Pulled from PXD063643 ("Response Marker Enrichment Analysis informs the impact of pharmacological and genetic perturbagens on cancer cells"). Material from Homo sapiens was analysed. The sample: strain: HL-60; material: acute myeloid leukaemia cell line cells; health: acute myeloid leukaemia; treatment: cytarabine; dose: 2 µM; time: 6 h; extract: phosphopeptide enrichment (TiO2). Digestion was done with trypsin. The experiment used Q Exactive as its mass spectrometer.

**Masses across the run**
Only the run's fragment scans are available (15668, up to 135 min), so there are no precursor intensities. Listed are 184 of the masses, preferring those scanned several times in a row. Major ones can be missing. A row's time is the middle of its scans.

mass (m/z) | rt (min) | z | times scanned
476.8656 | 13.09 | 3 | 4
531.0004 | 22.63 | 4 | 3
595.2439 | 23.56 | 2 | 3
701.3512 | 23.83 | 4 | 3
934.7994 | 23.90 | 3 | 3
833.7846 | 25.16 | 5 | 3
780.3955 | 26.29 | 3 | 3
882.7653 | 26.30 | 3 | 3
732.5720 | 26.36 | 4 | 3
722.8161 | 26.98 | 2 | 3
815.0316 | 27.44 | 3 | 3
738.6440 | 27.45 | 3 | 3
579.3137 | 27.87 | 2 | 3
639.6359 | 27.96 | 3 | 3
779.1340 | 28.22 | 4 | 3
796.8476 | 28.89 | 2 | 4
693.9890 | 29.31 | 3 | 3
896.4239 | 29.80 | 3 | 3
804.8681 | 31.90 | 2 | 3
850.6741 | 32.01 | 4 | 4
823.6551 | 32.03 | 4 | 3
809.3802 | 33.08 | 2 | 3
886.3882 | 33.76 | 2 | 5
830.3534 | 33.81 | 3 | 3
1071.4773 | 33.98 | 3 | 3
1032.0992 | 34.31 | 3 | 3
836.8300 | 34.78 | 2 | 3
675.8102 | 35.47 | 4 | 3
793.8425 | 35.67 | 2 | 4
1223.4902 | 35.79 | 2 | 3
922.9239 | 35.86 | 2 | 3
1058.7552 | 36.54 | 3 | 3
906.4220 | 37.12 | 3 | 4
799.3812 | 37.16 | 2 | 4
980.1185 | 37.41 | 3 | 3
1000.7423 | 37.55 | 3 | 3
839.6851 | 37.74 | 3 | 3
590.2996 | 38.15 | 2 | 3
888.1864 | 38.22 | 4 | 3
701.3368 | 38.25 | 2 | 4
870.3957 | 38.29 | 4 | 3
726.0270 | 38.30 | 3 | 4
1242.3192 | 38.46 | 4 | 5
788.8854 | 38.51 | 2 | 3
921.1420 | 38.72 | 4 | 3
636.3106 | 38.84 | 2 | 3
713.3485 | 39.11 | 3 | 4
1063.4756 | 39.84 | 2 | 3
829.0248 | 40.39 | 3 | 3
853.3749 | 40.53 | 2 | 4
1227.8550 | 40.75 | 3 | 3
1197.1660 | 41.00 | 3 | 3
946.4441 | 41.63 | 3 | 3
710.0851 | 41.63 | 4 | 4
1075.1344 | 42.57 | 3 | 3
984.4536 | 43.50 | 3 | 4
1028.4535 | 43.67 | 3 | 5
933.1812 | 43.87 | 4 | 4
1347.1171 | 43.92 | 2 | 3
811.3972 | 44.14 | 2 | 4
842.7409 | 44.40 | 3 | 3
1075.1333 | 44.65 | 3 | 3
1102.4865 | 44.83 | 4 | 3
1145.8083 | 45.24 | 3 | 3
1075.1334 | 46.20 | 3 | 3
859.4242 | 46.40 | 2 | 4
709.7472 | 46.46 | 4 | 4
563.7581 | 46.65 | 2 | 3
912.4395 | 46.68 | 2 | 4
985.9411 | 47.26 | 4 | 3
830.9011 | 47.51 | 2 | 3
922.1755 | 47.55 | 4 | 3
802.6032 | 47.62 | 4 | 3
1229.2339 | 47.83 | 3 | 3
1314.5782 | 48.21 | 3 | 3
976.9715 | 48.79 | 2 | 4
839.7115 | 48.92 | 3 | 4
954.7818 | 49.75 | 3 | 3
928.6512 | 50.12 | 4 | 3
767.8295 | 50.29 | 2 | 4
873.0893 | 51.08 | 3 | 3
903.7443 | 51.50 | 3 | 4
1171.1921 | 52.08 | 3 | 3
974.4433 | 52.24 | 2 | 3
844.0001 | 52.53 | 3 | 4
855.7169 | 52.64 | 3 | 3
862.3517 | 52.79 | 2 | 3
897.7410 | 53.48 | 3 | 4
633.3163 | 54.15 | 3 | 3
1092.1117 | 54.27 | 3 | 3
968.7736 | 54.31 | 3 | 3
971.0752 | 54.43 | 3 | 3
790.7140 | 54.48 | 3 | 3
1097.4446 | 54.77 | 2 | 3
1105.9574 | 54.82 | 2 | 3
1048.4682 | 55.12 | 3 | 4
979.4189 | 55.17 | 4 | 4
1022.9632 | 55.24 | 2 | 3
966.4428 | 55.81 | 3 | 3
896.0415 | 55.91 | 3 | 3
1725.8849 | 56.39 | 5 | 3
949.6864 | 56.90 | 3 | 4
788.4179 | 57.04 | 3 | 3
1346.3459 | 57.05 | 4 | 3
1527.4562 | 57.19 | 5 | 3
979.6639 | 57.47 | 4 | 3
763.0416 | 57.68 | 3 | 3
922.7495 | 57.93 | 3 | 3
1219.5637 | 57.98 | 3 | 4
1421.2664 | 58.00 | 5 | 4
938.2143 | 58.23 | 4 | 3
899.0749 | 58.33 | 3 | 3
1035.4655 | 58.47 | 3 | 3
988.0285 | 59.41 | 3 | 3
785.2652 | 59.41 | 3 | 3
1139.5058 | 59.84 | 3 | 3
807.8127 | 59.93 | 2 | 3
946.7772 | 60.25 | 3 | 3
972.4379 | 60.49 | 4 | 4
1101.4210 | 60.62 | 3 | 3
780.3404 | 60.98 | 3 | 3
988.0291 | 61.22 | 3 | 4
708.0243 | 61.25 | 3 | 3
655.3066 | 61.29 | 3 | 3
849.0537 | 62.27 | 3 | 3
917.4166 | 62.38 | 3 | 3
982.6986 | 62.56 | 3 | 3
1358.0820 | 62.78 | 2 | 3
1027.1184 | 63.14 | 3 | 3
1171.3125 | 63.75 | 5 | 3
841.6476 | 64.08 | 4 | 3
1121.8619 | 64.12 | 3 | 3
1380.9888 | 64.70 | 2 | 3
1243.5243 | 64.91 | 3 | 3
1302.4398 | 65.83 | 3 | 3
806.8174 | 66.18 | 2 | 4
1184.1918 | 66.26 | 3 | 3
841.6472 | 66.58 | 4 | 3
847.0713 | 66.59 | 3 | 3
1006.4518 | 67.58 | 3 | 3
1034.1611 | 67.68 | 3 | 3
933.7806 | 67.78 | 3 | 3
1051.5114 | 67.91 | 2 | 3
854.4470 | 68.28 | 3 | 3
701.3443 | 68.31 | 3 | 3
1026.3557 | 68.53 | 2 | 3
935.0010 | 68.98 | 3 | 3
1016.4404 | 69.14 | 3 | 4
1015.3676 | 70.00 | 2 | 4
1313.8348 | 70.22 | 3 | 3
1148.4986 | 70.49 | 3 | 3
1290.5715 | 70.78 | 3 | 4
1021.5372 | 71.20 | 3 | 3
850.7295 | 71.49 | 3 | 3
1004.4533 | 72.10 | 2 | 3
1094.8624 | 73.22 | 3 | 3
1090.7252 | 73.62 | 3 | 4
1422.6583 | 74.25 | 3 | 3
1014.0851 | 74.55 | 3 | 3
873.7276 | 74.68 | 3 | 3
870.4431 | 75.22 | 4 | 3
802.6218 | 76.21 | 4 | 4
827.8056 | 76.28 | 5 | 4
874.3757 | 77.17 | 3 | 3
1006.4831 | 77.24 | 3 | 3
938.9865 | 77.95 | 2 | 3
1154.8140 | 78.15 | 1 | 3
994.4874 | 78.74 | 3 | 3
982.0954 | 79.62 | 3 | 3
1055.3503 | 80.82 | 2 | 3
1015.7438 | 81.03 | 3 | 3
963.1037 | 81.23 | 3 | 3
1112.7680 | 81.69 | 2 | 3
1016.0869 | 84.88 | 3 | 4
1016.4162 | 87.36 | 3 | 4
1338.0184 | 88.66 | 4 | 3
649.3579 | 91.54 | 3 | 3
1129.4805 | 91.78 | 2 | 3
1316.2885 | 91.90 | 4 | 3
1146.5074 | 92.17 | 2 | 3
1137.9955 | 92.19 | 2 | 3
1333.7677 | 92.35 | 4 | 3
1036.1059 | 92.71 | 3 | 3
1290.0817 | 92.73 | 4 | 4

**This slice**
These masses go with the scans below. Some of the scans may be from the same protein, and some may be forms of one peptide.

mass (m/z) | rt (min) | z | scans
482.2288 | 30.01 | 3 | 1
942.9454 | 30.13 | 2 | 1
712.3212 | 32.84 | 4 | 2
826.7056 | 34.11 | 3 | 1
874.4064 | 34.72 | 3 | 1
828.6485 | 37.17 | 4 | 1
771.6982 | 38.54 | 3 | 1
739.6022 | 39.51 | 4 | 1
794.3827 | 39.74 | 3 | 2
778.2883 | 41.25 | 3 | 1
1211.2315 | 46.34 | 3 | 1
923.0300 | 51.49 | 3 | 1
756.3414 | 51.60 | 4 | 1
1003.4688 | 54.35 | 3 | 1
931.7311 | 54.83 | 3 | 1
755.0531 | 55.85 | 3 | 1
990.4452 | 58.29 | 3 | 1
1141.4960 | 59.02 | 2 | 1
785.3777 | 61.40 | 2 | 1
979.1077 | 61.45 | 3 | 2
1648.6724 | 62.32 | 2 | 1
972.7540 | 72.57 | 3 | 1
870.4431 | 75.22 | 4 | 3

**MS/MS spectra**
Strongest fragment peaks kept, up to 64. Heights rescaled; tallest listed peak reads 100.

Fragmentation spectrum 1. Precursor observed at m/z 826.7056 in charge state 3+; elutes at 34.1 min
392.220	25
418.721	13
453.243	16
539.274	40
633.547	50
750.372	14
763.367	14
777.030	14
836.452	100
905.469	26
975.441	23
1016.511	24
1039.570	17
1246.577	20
Ion assignments:
392.220,y4
418.721,y8²⁺
453.243,y9-H3PO4²⁺
539.274,y5
836.452,y8
905.469,y9-H3PO4
975.441,b9
1246.577,b12
Proposed sequence: NSESESNKVAAETQS[Phospho]PSLFGSTK
ID confidence: 85%

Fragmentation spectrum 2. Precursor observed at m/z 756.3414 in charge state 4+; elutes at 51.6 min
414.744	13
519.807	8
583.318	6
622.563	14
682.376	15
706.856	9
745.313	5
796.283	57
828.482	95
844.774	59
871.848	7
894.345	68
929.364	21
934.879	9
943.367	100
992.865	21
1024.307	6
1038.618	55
Ion assignments:
414.744,y7²⁺
519.807,y9²⁺
682.376,int PDKIEV
796.283,b16-H3PO4²⁺
828.482,y7
894.345,b18-H3PO4²⁺
992.865,b19²⁺
1024.307,b11-H3PO4
1038.618,y9
Proposed sequence: GGS[Phospho]AHGDDDDDGPHFEPVVPLPDKIEVK
ID confidence: 60%

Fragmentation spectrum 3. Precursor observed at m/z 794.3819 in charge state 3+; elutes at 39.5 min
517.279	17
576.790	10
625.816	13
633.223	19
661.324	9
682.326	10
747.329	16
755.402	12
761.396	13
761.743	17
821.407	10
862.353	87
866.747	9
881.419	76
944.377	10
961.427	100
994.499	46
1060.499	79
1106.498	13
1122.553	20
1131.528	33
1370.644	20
Ion assignments:
517.279,y5
625.816,b10²⁺
661.324,b11²⁺
682.326,b5
747.329,y7
862.353,y8
881.419,b7
944.377,y9-NH3
961.427,y9
994.499,b8
1060.499,y10
1122.553,b9
1131.528,y11
1370.644,y13-NH3
Proposed sequence: KQFYDQALQQAVVDDDANNAK
ID confidence: 99%

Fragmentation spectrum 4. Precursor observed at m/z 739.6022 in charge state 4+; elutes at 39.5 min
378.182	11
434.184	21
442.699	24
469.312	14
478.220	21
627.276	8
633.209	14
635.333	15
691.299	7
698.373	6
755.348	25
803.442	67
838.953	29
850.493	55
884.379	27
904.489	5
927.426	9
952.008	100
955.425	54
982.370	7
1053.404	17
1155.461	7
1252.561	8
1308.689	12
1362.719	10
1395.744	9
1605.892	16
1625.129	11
Ion assignments:
378.182,b7-H3PO4²⁺
442.699,b8-H3PO4²⁺
469.312,y4
478.220,b9-H3PO4²⁺
627.276,b6-H3PO4
698.373,y12²⁺
755.348,b7-H3PO4
803.442,y14²⁺
838.953,y15²⁺
850.493,y7
884.379,b8-H3PO4
952.008,y17²⁺
955.425,b9-H3PO4
982.370,b8
1053.404,b9
1252.561,b12-H3PO4
1308.689,y11
1395.744,y12
1605.892,y14
Proposed sequence: TRQDGS[Phospho]QEAPEAPLSSELEPFHPKPK
ID confidence: 65%
Not ruled out: T[Phospho]RQDGSQEAPEAPLSSELEPFHPKPK, 25%
Positional isomers that this scan does not fully resolve.

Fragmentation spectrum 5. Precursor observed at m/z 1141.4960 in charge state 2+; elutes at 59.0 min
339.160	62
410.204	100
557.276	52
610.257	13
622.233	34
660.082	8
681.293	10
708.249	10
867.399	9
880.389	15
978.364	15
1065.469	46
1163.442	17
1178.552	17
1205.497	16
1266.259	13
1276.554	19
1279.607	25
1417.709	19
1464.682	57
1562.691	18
Ion assignments:
339.160,b3
410.204,b4
557.276,b5
610.257,y5-H3PO4
681.293,y6-H3PO4
708.249,y5
880.389,y8-H3PO4
978.364,y8
1065.469,y10-H3PO4
1163.442,y10
1178.552,y11-H3PO4
1276.554,y11
1279.607,y12-H3PO4
1464.682,y14-H3PO4
1562.691,y14
Proposed sequence: [Gln->pyro-Glu]-QQVAFYGQTLGQAQAHS[Phospho]QEQ
ID confidence: 99%

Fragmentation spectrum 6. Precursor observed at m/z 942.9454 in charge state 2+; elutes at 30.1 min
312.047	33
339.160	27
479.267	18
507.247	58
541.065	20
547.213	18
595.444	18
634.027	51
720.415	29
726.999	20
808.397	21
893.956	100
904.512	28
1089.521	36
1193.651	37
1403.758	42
Ion assignments:
339.160,b4
507.247,b6
720.415,y7-H3PO4
893.956,precursor-H3PO4²⁺
904.512,y9-H3PO4
1089.521,y10
1193.651,y12-H3PO4
Proposed sequence: [Gln->pyro-Glu]-QGLGPASTTSPSPGPRS[Phospho]PK
ID confidence: 80%
Not ruled out: [Gln->pyro-Glu]-QGLGPASTTSPS[Phospho]PGPRSPK, 5%
Positional isomers that this scan does not fully resolve.

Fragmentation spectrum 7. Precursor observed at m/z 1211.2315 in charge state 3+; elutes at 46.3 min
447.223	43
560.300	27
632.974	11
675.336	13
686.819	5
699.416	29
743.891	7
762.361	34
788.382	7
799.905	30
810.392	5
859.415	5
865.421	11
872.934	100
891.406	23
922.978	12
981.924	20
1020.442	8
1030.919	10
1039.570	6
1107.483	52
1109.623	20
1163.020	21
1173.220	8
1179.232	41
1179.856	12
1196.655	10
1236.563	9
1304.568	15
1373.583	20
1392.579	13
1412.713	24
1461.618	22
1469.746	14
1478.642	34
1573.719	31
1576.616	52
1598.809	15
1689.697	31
Ion assignments:
447.223,y5
560.300,y6
675.336,y7
699.416,b7
762.361,y8
872.934,b17²⁺
891.406,y9
1020.442,y10
1107.483,y11
1109.623,b11
1196.655,b12
1304.568,y13-H3PO4
1412.713,b14
1469.746,b15
1478.642,y15-H3PO4
1576.616,y15
1689.697,y16
Proposed sequence: LIAASSRPNQASSEGQFVVLSSS[Phospho]QSEESDLGEGGK
ID confidence: 45%
Not ruled out: LIAASSRPNQASSEGQFVVLSS[Phospho]SQSEESDLGEGGK, 25%; LIAASSRPNQASSEGQFVVLS[Phospho]SSQSEESDLGEGGK, 15%
Positional isomers that this scan does not fully resolve.

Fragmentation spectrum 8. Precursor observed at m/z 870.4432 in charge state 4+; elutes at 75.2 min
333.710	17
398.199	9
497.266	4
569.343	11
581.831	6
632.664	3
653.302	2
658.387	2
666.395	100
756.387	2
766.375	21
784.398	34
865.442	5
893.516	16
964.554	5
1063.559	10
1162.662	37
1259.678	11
Ion assignments:
569.343,y5
581.831,y11²⁺
653.302,b6-H2O
666.395,y6
766.375,b7-H2O
784.398,b7
893.516,y8
964.554,y9
1063.559,b10-H3PO4
1162.662,y11
1259.678,b12-H3PO4
Proposed sequence: HAPTYTIPLS[Phospho]PVLS[Phospho]PTLPAEAPTAQVPPSLPR
ID confidence: 75%
Not ruled out: HAPTYTIPLS[Phospho]PVLSPT[Phospho]LPAEAPTAQVPPSLPR, 10%
Positional isomers that this scan does not fully resolve.

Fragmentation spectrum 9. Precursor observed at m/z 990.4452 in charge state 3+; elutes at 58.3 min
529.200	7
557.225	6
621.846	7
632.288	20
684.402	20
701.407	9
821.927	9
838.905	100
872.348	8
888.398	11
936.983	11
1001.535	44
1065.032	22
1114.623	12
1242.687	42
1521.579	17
Ion assignments:
557.225,b6-H3PO4
621.846,y11²⁺
684.402,y6-NH3
821.927,y15²⁺
872.348,b8-H3PO4
1001.535,y8
1065.032,y19²⁺
1114.623,y9
1242.687,y11
Proposed sequence: S[Phospho]VGDESWEQTQEGDVGALYHEQLALK
ID confidence: 50%
Not ruled out: SVGDES[Phospho]WEQTQEGDVGALYHEQLALK, 40%
Positional isomers that this scan does not fully resolve.

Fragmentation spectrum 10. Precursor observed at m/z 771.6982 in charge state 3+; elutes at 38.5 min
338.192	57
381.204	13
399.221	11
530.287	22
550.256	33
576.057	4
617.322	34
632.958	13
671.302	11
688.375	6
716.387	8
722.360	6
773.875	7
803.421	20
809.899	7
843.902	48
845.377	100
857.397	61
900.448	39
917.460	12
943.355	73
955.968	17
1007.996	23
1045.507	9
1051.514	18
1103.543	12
Ion assignments:
530.287,y6
617.322,y7
716.387,y8
773.875,y15²⁺
803.421,y9
843.902,y17-H3PO4²⁺
900.448,y10-NH3
917.460,y10
1007.996,y20-H3PO4²⁺
1051.514,y21-H3PO4²⁺
1103.543,y11
Proposed sequence: LSSQIS[Phospho]AGEEKWNSVSPASAGK
ID confidence: 90%

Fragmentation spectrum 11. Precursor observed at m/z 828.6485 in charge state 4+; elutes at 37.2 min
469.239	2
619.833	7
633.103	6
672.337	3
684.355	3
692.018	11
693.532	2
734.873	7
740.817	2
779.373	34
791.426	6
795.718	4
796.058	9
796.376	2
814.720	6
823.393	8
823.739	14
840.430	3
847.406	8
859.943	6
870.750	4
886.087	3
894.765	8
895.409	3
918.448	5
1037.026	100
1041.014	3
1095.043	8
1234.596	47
Ion assignments:
619.833,y11²⁺
672.337,y6
684.355,y12²⁺
734.873,y13²⁺
791.426,y14²⁺
823.393,y8-NH3
840.430,y8
859.943,y15²⁺
1037.026,y18²⁺
Proposed sequence: VT[Phospho]TAAAAAATSQDPEQHLTELREPAPGTNQR
ID confidence: 25%
Not ruled out: VTTAAAAAATS[Phospho]QDPEQHLTELREPAPGTNQR, 25%; VTT[Phospho]AAAAAATSQDPEQHLTELREPAPGTNQR, 25%; VTTAAAAAAT[Phospho]SQDPEQHLTELREPAPGTNQR, 15%
Positional isomers that this scan does not fully resolve.

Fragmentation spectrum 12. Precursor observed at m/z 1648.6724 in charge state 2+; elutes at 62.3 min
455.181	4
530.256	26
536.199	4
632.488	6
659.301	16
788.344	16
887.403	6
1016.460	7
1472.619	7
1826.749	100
Ion assignments:
530.256,y4
536.199,b4
659.301,y5
788.344,y6
887.403,y7
1016.460,y8
1472.619,y12-H3PO4
1826.749,y15-H3PO4
Proposed sequence: YQDEVFGGFVTEPQEES[Phospho]EEEVEEPEER
ID confidence: 90%

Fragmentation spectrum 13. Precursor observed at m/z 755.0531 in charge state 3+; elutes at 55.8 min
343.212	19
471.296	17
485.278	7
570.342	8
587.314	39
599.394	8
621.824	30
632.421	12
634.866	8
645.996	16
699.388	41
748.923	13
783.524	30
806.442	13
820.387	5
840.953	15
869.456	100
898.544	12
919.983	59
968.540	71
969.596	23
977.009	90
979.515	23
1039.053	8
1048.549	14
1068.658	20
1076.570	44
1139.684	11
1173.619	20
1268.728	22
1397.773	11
Ion assignments:
343.212,y3
471.296,y4
485.278,b5
570.342,y11²⁺
599.394,y5
634.866,y12²⁺
699.388,y13²⁺
748.923,y14²⁺
783.524,y7
806.442,y15²⁺
840.953,y16-H3PO4²⁺
869.456,y17-H3PO4²⁺
898.544,y8
919.983,y18-H3PO4²⁺
969.596,y9
977.009,y19-H3PO4²⁺
1068.658,y10
1139.684,y11
1268.728,y12
1397.773,y13
Proposed sequence: VLNTGS[Phospho]DVEEAVADALKKPAR
ID confidence: 90%

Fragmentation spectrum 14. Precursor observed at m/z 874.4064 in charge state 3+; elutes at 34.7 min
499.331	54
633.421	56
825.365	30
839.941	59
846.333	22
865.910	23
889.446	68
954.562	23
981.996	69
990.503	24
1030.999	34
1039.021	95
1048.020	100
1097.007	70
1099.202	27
Ion assignments:
499.331,y4
839.941,y17-H3PO4²⁺
954.562,y9
981.996,y19²⁺
990.503,y20-H3PO4²⁺
1030.999,y20-NH3²⁺
1048.020,y21-H3PO4²⁺
1097.007,y21²⁺
Proposed sequence: EDALDDSVSSSSVHAS[Phospho]PLASSPVRK
ID confidence: 35%
Not ruled out: EDALDDSVSSSS[Phospho]VHASPLASSPVRK, 15%; EDALDDSVSSSSVHASPLASS[Phospho]PVRK, 10%; EDALDDSVS[Phospho]SSSVHASPLASSPVRK, 10%
Positional isomers that this scan does not fully resolve.

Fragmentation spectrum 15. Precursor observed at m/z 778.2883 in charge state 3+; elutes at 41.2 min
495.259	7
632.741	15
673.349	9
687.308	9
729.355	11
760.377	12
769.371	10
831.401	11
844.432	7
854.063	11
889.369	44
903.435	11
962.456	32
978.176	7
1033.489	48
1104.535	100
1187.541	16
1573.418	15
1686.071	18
Ion assignments: none made
Proposed sequence: unassigned

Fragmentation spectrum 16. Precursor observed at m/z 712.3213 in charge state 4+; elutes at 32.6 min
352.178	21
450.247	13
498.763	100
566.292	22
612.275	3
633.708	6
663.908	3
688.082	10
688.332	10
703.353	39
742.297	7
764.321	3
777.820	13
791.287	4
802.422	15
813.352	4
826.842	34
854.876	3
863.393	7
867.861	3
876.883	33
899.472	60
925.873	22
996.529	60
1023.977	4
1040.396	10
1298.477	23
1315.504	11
Ion assignments:
352.178,y5²⁺
450.247,y7²⁺
498.763,y8²⁺
566.292,y4
612.275,b5
703.353,y5
742.297,b13-H3PO4²⁺
777.820,b14-H3PO4²⁺
791.287,b13²⁺
802.422,y6
876.883,b16-H3PO4²⁺
899.472,y7
925.873,b16²⁺
996.529,y8
1040.396,b9-H3PO4
1298.477,b11-H3PO4
Proposed sequence: RPNEDS[Phospho]DEDEEKGAVVPPVHDIYR
ID confidence: 90%

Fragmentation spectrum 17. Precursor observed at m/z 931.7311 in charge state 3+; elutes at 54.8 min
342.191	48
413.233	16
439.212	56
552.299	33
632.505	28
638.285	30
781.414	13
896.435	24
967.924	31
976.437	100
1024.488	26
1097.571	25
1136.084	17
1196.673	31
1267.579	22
Ion assignments:
413.233,b4
439.212,y3
552.299,y4
781.414,y6
896.435,y7
976.437,y16-H3PO4²⁺
1024.488,y8
1267.579,y10
Proposed sequence: DILATDDPNFS[Phospho]QEDQQDTQIYEK
ID confidence: 85%
Not ruled out: DILAT[Phospho]DDPNFSQEDQQDTQIYEK, 5%
Positional isomers that this scan does not fully resolve.

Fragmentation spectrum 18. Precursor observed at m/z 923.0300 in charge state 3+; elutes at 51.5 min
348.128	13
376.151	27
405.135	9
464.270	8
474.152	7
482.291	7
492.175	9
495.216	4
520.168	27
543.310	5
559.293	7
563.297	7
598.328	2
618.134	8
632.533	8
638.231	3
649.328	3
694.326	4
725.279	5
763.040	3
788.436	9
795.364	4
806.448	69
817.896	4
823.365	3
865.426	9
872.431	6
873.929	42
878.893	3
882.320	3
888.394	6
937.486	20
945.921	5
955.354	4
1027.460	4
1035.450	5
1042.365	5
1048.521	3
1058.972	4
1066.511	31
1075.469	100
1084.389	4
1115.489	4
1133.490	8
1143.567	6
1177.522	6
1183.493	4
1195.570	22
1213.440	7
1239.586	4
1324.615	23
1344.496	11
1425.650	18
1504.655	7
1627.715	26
Ion assignments:
376.151,int YDP
405.135,b4-H3PO4
520.168,b5-H3PO4
618.134,b5
788.436,y7-H2O
806.448,y7
878.893,y15-H2O²⁺
937.486,y8
1042.365,b9-H3PO4
1048.521,y9-H2O
1066.511,y9
1075.469,y18²⁺
1195.570,y10
1324.615,y11
1425.650,y12
1627.715,y14
Proposed sequence: GDS[Phospho]YDPYDFSDTEEEMPQVHTPK
ID confidence: 90%

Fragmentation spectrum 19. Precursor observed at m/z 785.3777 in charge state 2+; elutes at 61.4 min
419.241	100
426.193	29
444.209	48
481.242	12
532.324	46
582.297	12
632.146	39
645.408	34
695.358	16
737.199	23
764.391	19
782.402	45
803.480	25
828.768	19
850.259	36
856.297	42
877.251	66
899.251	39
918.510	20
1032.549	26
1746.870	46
Ion assignments: none made
Proposed sequence: no confident match

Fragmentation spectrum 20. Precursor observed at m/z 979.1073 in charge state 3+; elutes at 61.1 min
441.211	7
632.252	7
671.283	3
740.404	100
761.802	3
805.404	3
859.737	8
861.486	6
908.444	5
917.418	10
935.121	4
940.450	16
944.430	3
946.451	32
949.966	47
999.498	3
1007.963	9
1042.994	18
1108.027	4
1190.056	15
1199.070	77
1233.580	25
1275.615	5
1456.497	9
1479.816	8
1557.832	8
Ion assignments:
441.211,b4-H2O
740.404,y12²⁺
861.486,y7
946.451,precursor-H3PO4³⁺
949.966,y16²⁺
1042.994,y18²⁺
1190.056,y21-H3PO4²⁺
1233.580,y22-H3PO4²⁺
1456.497,b13
1479.816,y12
Proposed sequence: DKQSPS[Phospho]QAN[Deamidated]GC[Carbamidomethyl]SDHRPIDILEMLSR
ID confidence: 90%

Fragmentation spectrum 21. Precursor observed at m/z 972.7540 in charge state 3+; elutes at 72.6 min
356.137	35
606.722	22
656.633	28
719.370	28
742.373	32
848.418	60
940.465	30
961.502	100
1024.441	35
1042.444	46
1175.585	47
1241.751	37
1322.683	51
Ion assignments:
719.370,y6
848.418,y7
961.502,y8
1042.444,b9-H3PO4
1175.585,y10
Proposed sequence: ES[Phospho]EKQQDSQPEEVM[Oxidation]DVLEMVENVK
ID confidence: 30%
Not ruled out: ESEKQQDS[Phospho]QPEEVM[Oxidation]DVLEMVENVK, 30%
Positional isomers that this scan does not fully resolve.

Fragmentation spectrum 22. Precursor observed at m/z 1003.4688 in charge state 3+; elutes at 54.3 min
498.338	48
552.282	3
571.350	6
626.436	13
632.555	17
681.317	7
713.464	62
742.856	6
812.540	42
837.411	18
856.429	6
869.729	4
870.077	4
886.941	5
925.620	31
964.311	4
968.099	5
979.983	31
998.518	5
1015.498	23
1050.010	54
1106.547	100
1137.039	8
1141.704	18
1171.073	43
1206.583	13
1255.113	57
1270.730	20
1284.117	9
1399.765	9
Ion assignments:
498.338,y4
552.282,b7-H2O
571.350,y10²⁺
626.436,y5
681.317,b8-H2O
713.464,y6
812.540,y7
886.941,y15²⁺
925.620,y8
979.983,y17²⁺
1015.498,y18²⁺
1050.010,y19-H3PO4²⁺
1106.547,y20-H3PO4²⁺
1141.704,y10
1171.073,y21-H3PO4²⁺
1206.583,y22-H3PO4²⁺
1255.113,y23-H3PO4²⁺
1270.730,y11
1399.765,y12
Proposed sequence: LSGSGPAELS[Phospho]AGEDEEEESELVSKPLLR
ID confidence: 99%

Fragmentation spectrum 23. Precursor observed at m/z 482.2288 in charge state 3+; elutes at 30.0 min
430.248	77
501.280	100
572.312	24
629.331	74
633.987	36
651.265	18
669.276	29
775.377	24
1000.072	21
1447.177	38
Ion assignments:
430.248,y4
501.280,y5
572.312,y6
629.331,y7
651.265,b6-H2O
669.276,b6
775.377,b8-H3PO4
Proposed sequence: HPLS[Phospho]PGFGAAGTPR
ID confidence: 90%

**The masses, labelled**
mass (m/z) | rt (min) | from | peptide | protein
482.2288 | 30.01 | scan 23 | HPLS[Phospho]PGFGAAGTPR | PRAM1
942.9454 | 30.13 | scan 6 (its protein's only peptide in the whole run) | [Gln->pyro-Glu]-QGLGPASTTSPSPGPRS[Phospho]PK (site uncertain) | ARHGAP4 (rests on one peptide)
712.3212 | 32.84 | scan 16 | RPNEDS[Phospho]DEDEEKGAVVPPVHDIYR | CSTF3
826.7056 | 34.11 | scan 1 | NSESESNKVAAETQS[Phospho]PSLFGSTK | NUP50
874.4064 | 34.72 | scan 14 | EDALDDSVSSSSVHAS[Phospho]PLASSPVRK (only a guess) | RANBP2 (or a close relative), if the peptide is right
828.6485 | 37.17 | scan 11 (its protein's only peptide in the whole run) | VT[Phospho]TAAAAAATSQDPEQHLTELREPAPGTNQR (site uncertain) | COPS7A (rests on one peptide)
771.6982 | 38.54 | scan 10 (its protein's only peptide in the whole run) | LSSQIS[Phospho]AGEEKWNSVSPASAGK | MTDH (rests on one peptide)
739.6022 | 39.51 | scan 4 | TRQDGS[Phospho]QEAPEAPLSSELEPFHPKPK (site uncertain) | MDC1
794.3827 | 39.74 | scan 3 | KQFYDQALQQAVVDDDANNAK | CD81
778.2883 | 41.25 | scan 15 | unknown | -
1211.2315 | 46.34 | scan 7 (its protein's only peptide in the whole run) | LIAASSRPNQASSEGQFVVLSSS[Phospho]QSEESDLGEGGK (site uncertain) | APPL1 (rests on one peptide)
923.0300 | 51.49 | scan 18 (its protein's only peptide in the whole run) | GDS[Phospho]YDPYDFSDTEEEMPQVHTPK | MCM3 (rests on one peptide)
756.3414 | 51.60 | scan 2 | GGS[Phospho]AHGDDDDDGPHFEPVVPLPDKIEVK (uncertain) | RANBP2, if the peptide is right
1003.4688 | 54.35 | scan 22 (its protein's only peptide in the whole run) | LSGSGPAELS[Phospho]AGEDEEEESELVSKPLLR | ARHGAP9 (rests on one peptide)
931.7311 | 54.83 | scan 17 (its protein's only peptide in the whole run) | DILATDDPNFS[Phospho]QEDQQDTQIYEK (site uncertain) | MCM3 (rests on one peptide)
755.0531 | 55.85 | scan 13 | VLNTGS[Phospho]DVEEAVADALKKPAR | CLASP2
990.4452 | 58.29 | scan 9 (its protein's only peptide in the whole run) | S[Phospho]VGDESWEQTQEGDVGALYHEQLALK (site uncertain) | UTP20 (rests on one peptide)
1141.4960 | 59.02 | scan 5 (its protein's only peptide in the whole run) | [Gln->pyro-Glu]-QQVAFYGQTLGQAQAHS[Phospho]QEQ | FUBP3 (rests on one peptide)
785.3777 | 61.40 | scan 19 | unknown | -
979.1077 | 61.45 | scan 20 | DKQSPS[Phospho]QAN[Deamidated]GC[Carbamidomethyl]SDHRPIDILEMLSR | DCP1A
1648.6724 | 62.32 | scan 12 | YQDEVFGGFVTEPQEES[Phospho]EEEVEEPEER | G3BP1
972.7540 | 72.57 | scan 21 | ES[Phospho]EKQQDSQPEEVM[Oxidation]DVLEMVENVK (only a guess) | PNN, if the peptide is right
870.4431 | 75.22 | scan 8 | HAPTYTIPLS[Phospho]PVLS[Phospho]PTLPAEAPTAQVPPSLPR (site uncertain) | DCP1A

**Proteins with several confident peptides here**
- Scans 8 and 20: 2 peptides of mRNA-decapping enzyme 1A (DCP1A, Q9NPI6). These scans cover residues 139-163 and 306-337 of its 582 residues.
- Scans 17 and 18: 2 peptides of DNA replication licensing factor MCM3 (MCM3, P25205). These scans cover residues 525-547 and 702-724 of its 808 residues.